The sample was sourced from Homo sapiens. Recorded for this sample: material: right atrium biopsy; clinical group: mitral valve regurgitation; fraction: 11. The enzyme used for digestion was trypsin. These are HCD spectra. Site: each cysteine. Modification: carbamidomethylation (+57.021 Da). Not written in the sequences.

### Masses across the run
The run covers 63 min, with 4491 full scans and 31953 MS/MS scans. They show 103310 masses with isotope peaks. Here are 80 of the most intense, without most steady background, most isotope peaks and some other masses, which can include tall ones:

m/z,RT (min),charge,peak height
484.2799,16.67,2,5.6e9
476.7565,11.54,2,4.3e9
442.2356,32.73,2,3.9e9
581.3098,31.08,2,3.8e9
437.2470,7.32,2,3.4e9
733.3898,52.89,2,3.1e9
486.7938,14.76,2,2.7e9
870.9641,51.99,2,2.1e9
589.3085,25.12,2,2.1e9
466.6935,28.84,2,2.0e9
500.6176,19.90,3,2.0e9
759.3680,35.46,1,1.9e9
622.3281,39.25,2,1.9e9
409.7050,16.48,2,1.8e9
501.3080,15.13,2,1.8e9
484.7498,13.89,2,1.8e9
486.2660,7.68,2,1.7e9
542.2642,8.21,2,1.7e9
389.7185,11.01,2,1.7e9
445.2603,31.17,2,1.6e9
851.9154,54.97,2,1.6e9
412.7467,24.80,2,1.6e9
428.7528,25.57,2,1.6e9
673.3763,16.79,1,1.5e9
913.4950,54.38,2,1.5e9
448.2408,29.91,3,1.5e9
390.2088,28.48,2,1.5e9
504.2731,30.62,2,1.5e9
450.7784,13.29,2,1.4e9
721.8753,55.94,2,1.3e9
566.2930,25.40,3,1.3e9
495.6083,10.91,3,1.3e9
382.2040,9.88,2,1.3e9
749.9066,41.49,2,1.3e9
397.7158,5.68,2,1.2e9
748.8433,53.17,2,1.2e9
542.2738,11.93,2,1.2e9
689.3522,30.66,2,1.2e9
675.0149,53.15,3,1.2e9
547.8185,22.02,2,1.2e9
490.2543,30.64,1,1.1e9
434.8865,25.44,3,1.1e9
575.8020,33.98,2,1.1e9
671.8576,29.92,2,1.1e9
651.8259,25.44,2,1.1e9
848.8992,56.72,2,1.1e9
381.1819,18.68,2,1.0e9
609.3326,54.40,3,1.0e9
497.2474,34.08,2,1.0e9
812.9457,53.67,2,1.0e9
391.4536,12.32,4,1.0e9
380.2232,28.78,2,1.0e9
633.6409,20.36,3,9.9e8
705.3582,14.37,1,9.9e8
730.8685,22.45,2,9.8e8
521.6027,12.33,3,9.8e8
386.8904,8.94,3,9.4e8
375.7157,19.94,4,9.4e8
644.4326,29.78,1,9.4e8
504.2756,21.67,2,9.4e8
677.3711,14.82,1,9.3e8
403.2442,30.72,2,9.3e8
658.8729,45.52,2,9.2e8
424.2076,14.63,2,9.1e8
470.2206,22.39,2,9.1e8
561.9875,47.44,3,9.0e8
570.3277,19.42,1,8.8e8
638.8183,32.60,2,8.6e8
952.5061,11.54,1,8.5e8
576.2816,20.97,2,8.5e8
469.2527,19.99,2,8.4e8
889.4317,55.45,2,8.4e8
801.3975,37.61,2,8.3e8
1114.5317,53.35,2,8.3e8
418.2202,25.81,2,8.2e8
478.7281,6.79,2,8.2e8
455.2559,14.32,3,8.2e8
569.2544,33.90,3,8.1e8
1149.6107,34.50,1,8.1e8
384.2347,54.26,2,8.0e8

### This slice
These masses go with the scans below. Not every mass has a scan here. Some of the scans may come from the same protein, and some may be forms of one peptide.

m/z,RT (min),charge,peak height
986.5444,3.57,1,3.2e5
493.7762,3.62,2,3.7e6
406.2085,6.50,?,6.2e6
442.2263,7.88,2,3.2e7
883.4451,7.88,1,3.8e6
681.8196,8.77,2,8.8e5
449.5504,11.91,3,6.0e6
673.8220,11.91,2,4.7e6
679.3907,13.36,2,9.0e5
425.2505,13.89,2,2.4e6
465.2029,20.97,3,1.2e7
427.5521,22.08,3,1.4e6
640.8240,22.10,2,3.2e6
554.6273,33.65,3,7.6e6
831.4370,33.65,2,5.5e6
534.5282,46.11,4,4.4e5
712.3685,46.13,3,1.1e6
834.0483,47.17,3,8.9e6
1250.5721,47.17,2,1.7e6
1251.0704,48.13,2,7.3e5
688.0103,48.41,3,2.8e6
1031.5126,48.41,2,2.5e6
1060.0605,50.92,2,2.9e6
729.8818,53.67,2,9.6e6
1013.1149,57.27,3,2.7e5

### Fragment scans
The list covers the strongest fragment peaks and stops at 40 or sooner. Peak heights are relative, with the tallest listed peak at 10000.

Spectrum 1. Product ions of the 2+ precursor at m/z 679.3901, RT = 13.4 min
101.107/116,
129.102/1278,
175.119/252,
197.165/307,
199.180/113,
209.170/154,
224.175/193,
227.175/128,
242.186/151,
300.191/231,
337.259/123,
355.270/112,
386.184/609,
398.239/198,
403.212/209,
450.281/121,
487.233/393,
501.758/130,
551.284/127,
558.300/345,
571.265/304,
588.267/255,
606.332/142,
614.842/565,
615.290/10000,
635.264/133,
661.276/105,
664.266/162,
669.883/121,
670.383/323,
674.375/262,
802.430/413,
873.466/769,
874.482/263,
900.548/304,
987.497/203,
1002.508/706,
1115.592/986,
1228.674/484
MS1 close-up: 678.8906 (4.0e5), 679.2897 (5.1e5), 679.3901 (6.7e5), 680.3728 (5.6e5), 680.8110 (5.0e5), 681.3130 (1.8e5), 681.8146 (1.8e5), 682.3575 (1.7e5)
Peaks accounted for:
450.281	y3
674.375	y5
802.430	y6
873.466	y7
1002.508	y8
501.758	y8^2
1115.592	y9
558.300	y9^2
1228.674	y10
614.842	y10^2
242.186	b2
355.270	b3
129.102	y1-H2O
606.332	y10-NH3^2
224.175	b2-H2O
337.259	b3-H2O
101.107	a1
669.883	parent-H2O^2
670.383	parent-H2O^2 13C
Proposed peptide: KLLEAQSHFRK with an M+1 precursor (99%)

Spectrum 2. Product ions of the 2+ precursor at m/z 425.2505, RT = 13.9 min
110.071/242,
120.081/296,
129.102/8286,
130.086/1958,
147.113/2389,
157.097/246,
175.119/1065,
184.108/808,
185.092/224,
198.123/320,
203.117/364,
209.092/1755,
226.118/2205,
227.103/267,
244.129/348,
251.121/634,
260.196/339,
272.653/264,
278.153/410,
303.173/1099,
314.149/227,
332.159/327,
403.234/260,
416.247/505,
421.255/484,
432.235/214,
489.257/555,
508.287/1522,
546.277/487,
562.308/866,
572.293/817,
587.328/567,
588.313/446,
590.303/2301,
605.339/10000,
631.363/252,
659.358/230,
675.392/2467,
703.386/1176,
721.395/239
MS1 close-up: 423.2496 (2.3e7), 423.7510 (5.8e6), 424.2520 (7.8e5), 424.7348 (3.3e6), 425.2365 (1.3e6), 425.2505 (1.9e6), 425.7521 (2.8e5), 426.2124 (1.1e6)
Peaks accounted for:
147.113	y1
260.196	y2
432.235	b4
489.257	b5
590.303	b6
703.386	b7
129.102	y1-H2O
130.086	y1-NH3
572.293	b6-H2O
562.308	a6
675.392	a7
416.247	parent-H2O^2
120.081	immonium F
Proposed peptide: RFGAGTLK (99%)

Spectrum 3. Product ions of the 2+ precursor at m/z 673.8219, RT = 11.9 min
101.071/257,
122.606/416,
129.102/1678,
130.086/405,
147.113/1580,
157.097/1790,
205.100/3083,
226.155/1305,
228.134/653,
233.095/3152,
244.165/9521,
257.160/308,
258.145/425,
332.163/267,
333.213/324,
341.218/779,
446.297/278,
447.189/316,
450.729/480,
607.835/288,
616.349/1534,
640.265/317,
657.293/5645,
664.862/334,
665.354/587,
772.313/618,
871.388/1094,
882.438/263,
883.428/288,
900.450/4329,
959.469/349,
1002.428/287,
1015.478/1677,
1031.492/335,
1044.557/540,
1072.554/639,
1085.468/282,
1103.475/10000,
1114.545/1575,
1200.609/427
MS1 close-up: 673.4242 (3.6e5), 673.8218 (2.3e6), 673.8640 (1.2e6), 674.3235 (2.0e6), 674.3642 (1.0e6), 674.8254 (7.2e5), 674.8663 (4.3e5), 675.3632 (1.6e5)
Peaks accounted for:
147.113	y1
244.165	y2
900.450	y8
450.729	y8^2
1015.478	y9
1114.545	y10
233.095	b2
332.163	b3
447.189	b4
1103.475	b10
129.102	y1-H2O
130.086	y1-NH3
226.155	y2-H2O
882.438	y8-H2O
883.428	y8-NH3
1085.468	b10-H2O
205.100	a2
657.293	internal PNSRSD
Proposed peptide: TMVDPNSRSDPK (90%)

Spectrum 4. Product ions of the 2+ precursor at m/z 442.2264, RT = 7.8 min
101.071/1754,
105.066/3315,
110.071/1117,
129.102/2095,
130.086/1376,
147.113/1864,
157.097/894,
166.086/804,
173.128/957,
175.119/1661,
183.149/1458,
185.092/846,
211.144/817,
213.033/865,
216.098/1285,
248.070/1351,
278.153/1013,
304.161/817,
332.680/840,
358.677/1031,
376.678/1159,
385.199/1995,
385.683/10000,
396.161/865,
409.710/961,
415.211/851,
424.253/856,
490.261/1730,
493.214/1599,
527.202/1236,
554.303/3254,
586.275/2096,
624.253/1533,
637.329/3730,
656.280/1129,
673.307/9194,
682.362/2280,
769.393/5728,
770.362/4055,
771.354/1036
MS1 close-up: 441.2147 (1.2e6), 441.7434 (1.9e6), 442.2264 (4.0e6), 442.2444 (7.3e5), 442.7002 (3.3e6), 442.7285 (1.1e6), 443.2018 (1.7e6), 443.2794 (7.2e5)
Peaks accounted for:
147.113	y1
278.153	y2
415.211	y3
586.275	y5
673.307	y6
770.362	y7
385.683	y7^2
211.144	b2
129.102	y1-H2O
130.086	y1-NH3
656.280	y6-NH3
376.678	y7-H2O^2
183.149	a2
157.097	internal PS-CO
185.092	internal PS
396.161	internal SGNH
493.214	internal PSGNH
624.253	internal PSGNHM
110.071	immonium H
Proposed peptide: LPSGNHMK (99%)

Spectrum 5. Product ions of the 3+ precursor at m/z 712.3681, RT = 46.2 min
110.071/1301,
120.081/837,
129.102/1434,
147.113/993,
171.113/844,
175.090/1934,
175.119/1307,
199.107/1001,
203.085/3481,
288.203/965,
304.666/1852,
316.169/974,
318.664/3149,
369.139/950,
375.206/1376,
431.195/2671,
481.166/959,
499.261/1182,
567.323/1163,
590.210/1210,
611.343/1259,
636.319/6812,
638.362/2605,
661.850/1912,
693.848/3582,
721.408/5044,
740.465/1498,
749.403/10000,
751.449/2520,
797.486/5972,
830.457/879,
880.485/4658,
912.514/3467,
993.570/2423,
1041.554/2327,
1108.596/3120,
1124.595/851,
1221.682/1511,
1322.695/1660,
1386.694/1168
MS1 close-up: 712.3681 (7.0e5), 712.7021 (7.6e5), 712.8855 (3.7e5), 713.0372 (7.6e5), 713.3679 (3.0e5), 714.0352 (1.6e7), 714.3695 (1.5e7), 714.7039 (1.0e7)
Peaks accounted for:
175.119	y1
288.203	y2
740.465	y6
797.486	y7
912.514	y8
1041.554	y9
1386.694	y12
693.848	y12^2
499.261	b4
636.319	b5
318.664	b5^2
749.403	b6
375.206	b6^2
1124.595	y10-CH4SO
1322.695	y12-CH4SO
661.850	y12-CH4SO^2
721.408	a6
171.113	internal PT-CO
199.107	internal PT
590.210	internal PTM[Oxidation]EN[Deamidated]
110.071	immonium H
Proposed peptide: DRNLHIPTM[Oxidation]EN[Deamidated]GPELILR (90%) or DRNLHIP[Oxidation]TMEN[Deamidated]GPELILR (5%)
Too few site-determining ions to place the modification firmly.

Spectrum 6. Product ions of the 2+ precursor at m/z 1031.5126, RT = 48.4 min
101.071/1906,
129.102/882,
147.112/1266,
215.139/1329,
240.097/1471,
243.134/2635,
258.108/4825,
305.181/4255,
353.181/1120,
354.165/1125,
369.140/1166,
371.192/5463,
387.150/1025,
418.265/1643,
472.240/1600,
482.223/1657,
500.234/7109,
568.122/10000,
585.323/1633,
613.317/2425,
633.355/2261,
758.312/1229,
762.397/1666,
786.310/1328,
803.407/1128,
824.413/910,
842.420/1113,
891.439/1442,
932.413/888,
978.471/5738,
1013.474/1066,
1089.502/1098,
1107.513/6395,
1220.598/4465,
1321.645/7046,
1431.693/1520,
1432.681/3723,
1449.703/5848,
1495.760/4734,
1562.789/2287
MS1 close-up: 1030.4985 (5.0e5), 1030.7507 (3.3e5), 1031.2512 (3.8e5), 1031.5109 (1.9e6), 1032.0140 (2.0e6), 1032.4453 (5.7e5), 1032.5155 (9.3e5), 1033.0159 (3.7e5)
Peaks accounted for:
147.112	y1
305.181	y3
418.265	y4
633.355	y6
762.397	y7
891.439	y8
978.471	y9
1107.513	y10
1220.598	y11
1321.645	y12
1449.703	y13
1562.789	y14
243.134	b2
371.192	b3
500.234	b4
613.317	b5
842.420	b7
129.102	y1-H2O
1089.502	y10-H2O
1431.693	y13-H2O
1432.681	y13-NH3
353.181	b3-H2O
354.165	b3-NH3
482.223	b4-H2O
824.413	b7-H2O
215.139	a2
472.240	a4
585.323	a5
240.097	internal EQ-H2O
258.108	internal EQ
369.140	internal EQE-H2O
387.150	internal EQE
101.071	immonium Q
Proposed peptide: LEQEIQTLESEESQISAK (99%)

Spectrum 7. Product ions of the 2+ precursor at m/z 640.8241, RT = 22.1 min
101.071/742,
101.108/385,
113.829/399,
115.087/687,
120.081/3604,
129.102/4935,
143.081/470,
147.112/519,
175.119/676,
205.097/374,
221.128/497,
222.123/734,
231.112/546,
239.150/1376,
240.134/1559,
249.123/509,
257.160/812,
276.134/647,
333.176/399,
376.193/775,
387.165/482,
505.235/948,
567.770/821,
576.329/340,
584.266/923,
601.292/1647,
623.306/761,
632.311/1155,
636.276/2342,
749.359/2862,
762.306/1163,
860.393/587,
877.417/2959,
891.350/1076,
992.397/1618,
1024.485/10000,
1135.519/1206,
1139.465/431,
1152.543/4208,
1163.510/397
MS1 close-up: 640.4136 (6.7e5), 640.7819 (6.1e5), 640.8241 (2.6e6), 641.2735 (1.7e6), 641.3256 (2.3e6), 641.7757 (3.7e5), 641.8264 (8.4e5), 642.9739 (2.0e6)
Peaks accounted for:
175.119	y1
376.193	y3
505.235	y4
636.276	y5
749.359	y6
877.417	y7
1024.485	y8
1152.543	y9
257.160	b2
860.393	y7-NH3
1135.519	y9-NH3
567.770	y9-H2O^2
239.150	b2-H2O
240.134	b2-NH3
101.108	a1
632.311	parent-NH3^2
276.134	internal QF
101.071	immonium Q
120.081	immonium F
Proposed peptide: KQFQLMENSR (99%)

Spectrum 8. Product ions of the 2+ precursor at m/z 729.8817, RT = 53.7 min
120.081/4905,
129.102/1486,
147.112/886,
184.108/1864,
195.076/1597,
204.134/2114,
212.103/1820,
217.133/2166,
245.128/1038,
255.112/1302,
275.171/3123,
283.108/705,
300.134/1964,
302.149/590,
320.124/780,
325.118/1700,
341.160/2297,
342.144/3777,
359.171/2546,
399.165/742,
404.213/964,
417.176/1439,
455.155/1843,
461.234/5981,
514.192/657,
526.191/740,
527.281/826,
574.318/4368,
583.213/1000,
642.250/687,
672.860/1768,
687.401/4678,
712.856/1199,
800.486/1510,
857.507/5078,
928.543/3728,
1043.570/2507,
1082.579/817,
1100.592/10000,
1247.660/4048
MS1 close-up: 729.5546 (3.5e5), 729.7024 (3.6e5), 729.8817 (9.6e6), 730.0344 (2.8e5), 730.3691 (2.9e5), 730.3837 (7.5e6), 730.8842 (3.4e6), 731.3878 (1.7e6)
Peaks accounted for:
147.112	y1
204.134	y2
275.171	y3
404.213	y4
461.234	y5
574.318	y6
687.401	y7
800.486	y8
857.507	y9
928.543	y10
1043.570	y11
1100.592	y12
1247.660	y13
672.860	y14^2
212.103	b2
359.171	b3
129.102	y1-H2O
1082.579	y12-H2O
195.076	b2-NH3
341.160	b3-H2O
342.144	b3-NH3
399.165	b4-NH3
514.192	b5-NH3
642.250	b7-NH3
184.108	a2
217.133	internal PF-CO
245.128	internal PF
302.149	internal PFG
320.124	internal FGN[Deamidated]
417.176	internal PFGN[Deamidated]
120.081	immonium F
Proposed peptide: NPFGN[Deamidated]AGLLLGEAGK (99%)

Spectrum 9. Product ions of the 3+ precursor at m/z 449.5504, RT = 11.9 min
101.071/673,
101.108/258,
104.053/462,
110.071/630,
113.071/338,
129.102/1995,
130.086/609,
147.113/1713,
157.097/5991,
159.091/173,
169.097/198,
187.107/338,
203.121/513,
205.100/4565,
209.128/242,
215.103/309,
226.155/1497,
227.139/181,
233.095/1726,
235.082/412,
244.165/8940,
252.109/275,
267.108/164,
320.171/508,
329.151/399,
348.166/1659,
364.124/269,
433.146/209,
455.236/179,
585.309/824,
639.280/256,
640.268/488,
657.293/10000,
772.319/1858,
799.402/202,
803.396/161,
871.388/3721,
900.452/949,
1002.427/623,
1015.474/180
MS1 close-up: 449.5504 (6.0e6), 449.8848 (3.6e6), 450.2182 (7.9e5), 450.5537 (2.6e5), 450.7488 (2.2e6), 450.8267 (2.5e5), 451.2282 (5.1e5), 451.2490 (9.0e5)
The same neutral mass as scan 3, in a different charge state and at about the same time. Shared peaks include that scan's b2, y1, y2, y8 and y9.
Peaks accounted for:
147.113	y1
244.165	y2
803.396	y7
900.452	y8
1015.474	y9
233.095	b2
129.102	y1-H2O
130.086	y1-NH3
226.155	y2-H2O
227.139	y2-NH3
215.103	y4-NH3^2
205.100	a2
455.236	internal PNSR
657.293	internal PNSRSD
101.108	immonium K
104.053	immonium M
Proposed peptide: TMVDPNSRSDPK (99%)

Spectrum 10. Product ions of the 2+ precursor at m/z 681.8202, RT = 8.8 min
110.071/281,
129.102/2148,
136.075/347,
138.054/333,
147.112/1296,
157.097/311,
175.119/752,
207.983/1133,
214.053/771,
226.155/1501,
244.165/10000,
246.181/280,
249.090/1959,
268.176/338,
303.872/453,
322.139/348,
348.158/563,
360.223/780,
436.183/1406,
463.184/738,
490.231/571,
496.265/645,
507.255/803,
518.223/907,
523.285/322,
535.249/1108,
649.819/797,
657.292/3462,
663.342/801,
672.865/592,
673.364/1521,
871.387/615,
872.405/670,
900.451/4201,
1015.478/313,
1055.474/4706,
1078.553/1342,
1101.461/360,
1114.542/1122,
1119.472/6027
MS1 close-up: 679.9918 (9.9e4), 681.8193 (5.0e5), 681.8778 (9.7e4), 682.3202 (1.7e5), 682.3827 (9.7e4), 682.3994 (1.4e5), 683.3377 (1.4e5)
Relative to scan 9, this peptide measures about 16.00 Da heavier. Recurring here: scan 9's y1, y2, y8 and y9. Shifted by that mass: scan 9's b2 to 249.090.
Peaks accounted for:
147.112	y1
244.165	y2
900.451	y8
1015.478	y9
1114.542	y10
249.090	b2
348.158	b3
463.184	b4
1119.472	b10
129.102	y1-H2O
226.155	y2-H2O
1055.474	b10-CH4SO
1101.461	b10-H2O
649.819	parent-CH4SO^2
657.292	internal PNSRSD
Proposed peptide: TM[Oxidation]VDPNSRSDPK (90%)

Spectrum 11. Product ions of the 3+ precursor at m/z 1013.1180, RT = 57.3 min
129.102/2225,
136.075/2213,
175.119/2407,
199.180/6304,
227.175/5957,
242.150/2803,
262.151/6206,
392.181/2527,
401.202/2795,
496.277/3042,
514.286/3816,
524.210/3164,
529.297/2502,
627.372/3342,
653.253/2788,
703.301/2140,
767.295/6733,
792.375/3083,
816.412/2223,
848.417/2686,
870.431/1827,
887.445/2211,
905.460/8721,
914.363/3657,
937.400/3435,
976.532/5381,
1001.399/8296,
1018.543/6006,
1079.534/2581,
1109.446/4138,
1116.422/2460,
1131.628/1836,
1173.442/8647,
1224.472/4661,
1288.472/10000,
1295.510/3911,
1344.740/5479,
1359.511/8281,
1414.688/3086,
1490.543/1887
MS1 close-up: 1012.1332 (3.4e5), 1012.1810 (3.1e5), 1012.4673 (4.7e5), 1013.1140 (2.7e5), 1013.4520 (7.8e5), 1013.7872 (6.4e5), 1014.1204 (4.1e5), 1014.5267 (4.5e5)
Peaks accounted for:
175.119	y1
262.151	y2
524.210	y4
653.253	y5
767.295	y6
914.363	y7
1001.399	y8
1116.422	y9
1173.442	y10
1288.472	y11
1359.511	y12
1490.543	y13
227.175	b2
514.286	b5
627.372	b6
905.460	b8
1018.543	b9
1131.628	b10
703.301	y6-CH4SO
937.400	y8-CH4SO
1109.446	y10-CH4SO
1224.472	y11-CH4SO
1295.510	y12-CH4SO
496.277	b5-H2O
887.445	b8-H2O
199.180	a2
242.150	internal LQ
392.181	internal IYD
401.202	internal LASE
136.075	immonium Y
Proposed peptide: LLASEIYDILQSSNMADGDSFNEM[Oxidation]N[Deamidated]SR (99%)

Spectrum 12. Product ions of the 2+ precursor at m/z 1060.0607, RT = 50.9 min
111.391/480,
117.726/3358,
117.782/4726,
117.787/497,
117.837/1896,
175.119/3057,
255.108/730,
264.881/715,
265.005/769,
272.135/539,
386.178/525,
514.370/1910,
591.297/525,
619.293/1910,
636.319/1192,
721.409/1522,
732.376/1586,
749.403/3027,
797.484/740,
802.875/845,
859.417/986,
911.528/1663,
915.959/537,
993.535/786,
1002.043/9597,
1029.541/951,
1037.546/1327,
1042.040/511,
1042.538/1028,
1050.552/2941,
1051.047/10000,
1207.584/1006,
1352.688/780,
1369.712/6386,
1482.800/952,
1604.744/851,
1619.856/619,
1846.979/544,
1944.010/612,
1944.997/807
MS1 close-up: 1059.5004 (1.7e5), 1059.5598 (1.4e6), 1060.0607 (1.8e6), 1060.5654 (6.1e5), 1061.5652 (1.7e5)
Peaks accounted for:
175.119	y1
514.370	y4
797.484	y7
911.528	y8
1369.712	y12
1482.800	y13
1619.856	y14
1846.979	y16
1002.043	y17^2
272.135	b2
386.178	b3
636.319	b5
749.403	b6
1207.584	b10
1604.744	b14
802.875	b14^2
859.417	b15^2
915.959	b16^2
1944.010	b17
1352.688	y12-NH3
993.535	y17-NH3^2
255.108	b2-NH3
619.293	b5-NH3
732.376	b6-NH3
721.409	a6
1050.552	parent-H2O^2
1051.047	parent-NH3^2
Proposed peptide: DRNLHIPTMENGPELILR with an M+1 precursor (99%)

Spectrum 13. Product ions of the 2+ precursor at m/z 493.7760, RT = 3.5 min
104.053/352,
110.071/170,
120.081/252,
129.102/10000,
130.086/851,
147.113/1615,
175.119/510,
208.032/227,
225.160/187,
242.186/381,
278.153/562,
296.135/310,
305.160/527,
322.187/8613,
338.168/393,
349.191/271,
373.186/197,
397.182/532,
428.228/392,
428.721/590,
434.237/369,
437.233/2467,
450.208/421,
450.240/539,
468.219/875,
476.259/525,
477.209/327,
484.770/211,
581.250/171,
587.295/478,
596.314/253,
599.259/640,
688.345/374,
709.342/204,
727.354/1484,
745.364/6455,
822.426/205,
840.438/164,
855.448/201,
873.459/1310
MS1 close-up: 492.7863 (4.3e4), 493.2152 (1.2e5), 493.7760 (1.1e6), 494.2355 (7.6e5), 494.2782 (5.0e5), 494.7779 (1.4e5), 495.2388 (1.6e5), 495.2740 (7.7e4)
Peaks accounted for:
147.113	y1
278.153	y2
349.191	y3
450.240	y4
587.295	y5
688.345	y6
745.364	y7
373.186	y7^2
873.459	y8
437.233	y8^2
242.186	b2
840.438	b8
129.102	y1-H2O
130.086	y1-NH3
727.354	y7-H2O
855.448	y8-H2O
428.228	y8-H2O^2
428.721	y8-NH3^2
225.160	b2-NH3
822.426	b8-H2O
484.770	parent-H2O^2
296.135	internal GTH
397.182	internal GTHT
104.053	immonium M
110.071	immonium H
Proposed peptide: IKGTHTAMK (99%)

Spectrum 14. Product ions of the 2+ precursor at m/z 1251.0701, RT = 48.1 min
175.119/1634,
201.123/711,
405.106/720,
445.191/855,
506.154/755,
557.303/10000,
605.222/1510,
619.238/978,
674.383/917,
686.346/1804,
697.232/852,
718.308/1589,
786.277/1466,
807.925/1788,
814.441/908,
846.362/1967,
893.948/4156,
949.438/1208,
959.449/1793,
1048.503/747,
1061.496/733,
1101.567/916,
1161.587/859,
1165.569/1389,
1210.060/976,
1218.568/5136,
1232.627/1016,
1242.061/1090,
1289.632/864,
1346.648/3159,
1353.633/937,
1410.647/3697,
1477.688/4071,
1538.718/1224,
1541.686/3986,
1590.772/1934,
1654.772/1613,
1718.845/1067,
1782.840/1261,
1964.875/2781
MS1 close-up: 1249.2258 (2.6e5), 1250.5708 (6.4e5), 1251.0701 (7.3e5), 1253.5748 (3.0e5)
Peaks accounted for:
175.119	y1
557.303	y5
686.346	y6
814.441	y7
1165.569	y10
1353.633	y12
1410.647	y13
1541.686	y14
1654.772	y15
1782.840	y16
201.123	b2
445.191	b4
605.222	b5
718.308	b6
846.362	b7
959.449	b8
1101.567	y10-CH4SO
1289.632	y12-CH4SO
1346.648	y13-CH4SO
1477.688	y14-CH4SO
1590.772	y15-CH4SO
1218.568	parent-CH4SO^2
1242.061	parent-NH3^2
405.106	internal DEC
506.154	internal TDEC
Proposed peptide: VTDECIQIMGGMGFM[Oxidation]KEPGVER with an M+1 precursor (95%)

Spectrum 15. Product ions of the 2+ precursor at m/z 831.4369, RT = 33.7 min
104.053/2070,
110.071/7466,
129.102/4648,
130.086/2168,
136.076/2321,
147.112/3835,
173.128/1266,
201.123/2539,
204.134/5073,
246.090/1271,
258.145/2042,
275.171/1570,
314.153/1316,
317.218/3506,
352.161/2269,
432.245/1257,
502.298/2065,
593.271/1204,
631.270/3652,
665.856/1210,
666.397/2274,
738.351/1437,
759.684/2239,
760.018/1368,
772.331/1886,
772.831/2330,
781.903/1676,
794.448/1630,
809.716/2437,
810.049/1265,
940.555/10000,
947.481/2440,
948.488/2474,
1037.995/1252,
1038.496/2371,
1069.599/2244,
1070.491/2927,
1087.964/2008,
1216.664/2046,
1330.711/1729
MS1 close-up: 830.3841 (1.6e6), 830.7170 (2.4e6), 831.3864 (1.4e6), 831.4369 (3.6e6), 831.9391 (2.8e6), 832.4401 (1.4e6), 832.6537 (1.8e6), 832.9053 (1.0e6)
Peaks accounted for:
147.112	y1
275.171	y2
502.298	y4
940.555	y8
1069.599	y9
1216.664	y10
1330.711	y11
665.856	y11^2
781.903	y13^2
201.123	b2
593.271	b5
129.102	y1-H2O
130.086	y1-NH3
258.145	y2-NH3
314.153	b3-H2O
173.128	a2
666.397	internal PNKVNI
104.053	immonium M
Proposed peptide: VTMNFEPNKVNIQK (99%)

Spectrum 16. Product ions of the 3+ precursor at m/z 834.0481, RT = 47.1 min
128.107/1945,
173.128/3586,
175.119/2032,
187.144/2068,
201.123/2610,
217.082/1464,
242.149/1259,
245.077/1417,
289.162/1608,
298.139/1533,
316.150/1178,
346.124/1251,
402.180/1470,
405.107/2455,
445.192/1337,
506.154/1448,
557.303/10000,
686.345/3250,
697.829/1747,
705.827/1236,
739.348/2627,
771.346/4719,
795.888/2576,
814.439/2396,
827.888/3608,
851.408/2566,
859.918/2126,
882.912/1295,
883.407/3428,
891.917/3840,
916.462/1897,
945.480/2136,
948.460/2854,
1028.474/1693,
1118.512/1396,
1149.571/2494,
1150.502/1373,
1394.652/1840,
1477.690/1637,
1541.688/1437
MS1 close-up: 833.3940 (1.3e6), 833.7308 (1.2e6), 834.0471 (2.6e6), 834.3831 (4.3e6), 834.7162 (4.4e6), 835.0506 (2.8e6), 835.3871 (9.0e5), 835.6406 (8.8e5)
Peaks accounted for:
175.119	y1
557.303	y5
686.345	y6
814.439	y7
945.480	y8
1149.571	y10
1394.652	y13
697.829	y13^2
1541.688	y14
771.346	y14^2
827.888	y15^2
891.917	y16^2
948.460	y17^2
1028.474	y18^2
1150.502	y20^2
201.123	b2
316.150	b3
445.192	b4
1477.690	y14-CH4SO
739.348	y14-CH4SO^2
795.888	y15-CH4SO^2
859.918	y16-CH4SO^2
882.912	y16-H2O^2
883.407	y16-NH3^2
916.462	y17-CH4SO^2
1118.512	y20-CH4SO^2
298.139	b3-H2O
173.128	a2
217.082	internal TD
242.149	internal IQ
245.077	internal DE
346.124	internal TDE
402.180	internal CIQ
405.107	internal DEC
506.154	internal TDEC
Proposed peptide: VTDECIQIM[Oxidation]GGMGFMKEPGVER (90%) or VTDECIQIMGGM[Oxidation]GFMKEPGVER (10%)
Too few site-determining ions to place the modification firmly.

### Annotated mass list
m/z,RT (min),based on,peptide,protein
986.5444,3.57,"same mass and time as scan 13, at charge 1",IKGTHTAMK,ETFDH
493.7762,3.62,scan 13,IKGTHTAMK,ETFDH
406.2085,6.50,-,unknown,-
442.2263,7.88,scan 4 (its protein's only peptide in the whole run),LPSGNHMK,MCAM (rests on one peptide)
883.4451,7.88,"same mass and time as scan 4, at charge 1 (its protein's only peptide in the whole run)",LPSGNHMK,MCAM (rests on one peptide)
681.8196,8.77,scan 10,TM[Oxidation]VDPNSRSDPK,PARVA
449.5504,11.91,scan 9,TMVDPNSRSDPK,PARVA
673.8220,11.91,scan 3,TMVDPNSRSDPK,PARVA
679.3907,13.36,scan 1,KLLEAQSHFRK with an M+1 precursor,SPTAN1
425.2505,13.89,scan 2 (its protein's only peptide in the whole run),RFGAGTLK,RABL3 (rests on one peptide)
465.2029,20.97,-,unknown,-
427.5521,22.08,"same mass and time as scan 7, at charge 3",KQFQLMENSR,PALM2AKAP2
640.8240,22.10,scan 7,KQFQLMENSR,PALM2AKAP2
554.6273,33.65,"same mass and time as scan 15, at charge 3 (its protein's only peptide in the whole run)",VTMNFEPNKVNIQK,ITGA1 (rests on one peptide)
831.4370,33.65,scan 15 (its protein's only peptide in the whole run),VTMNFEPNKVNIQK,ITGA1 (rests on one peptide)
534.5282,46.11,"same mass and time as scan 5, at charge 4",DRNLHIPTM[Oxidation]EN[Deamidated]GPELILR (site uncertain),BCAT2
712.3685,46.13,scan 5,DRNLHIPTM[Oxidation]EN[Deamidated]GPELILR (site uncertain),BCAT2
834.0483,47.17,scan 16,VTDECIQIM[Oxidation]GGMGFMKEPGVER (site uncertain),ACADVL
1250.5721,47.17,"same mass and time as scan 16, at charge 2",VTDECIQIM[Oxidation]GGMGFMKEPGVER (site uncertain),ACADVL
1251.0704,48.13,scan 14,VTDECIQIMGGMGFM[Oxidation]KEPGVER with an M+1 precursor,ACADVL
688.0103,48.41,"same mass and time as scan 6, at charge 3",LEQEIQTLESEESQISAK,PALM2AKAP2
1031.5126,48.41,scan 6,LEQEIQTLESEESQISAK,PALM2AKAP2
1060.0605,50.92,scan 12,DRNLHIPTMENGPELILR with an M+1 precursor,BCAT2
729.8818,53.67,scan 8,NPFGN[Deamidated]AGLLLGEAGK,ACADVL
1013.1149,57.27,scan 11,LLASEIYDILQSSNMADGDSFNEM[Oxidation]N[Deamidated]SR,ARMC1

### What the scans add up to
- Scans 6 and 7: 2 peptides of PALM2-AKAP2 fusion protein (PALM2AKAP2, Q9Y2D5). These scans cover residues 87-104 and 559-568 of its 1103 residues.
- Scans 8, 14 and 16: 2 peptides of Very long-chain specific acyl-CoA dehydrogenase, mitochondrial (ACADVL, P49748). These scans cover residues 429-450 and 493-507 of its 655 residues.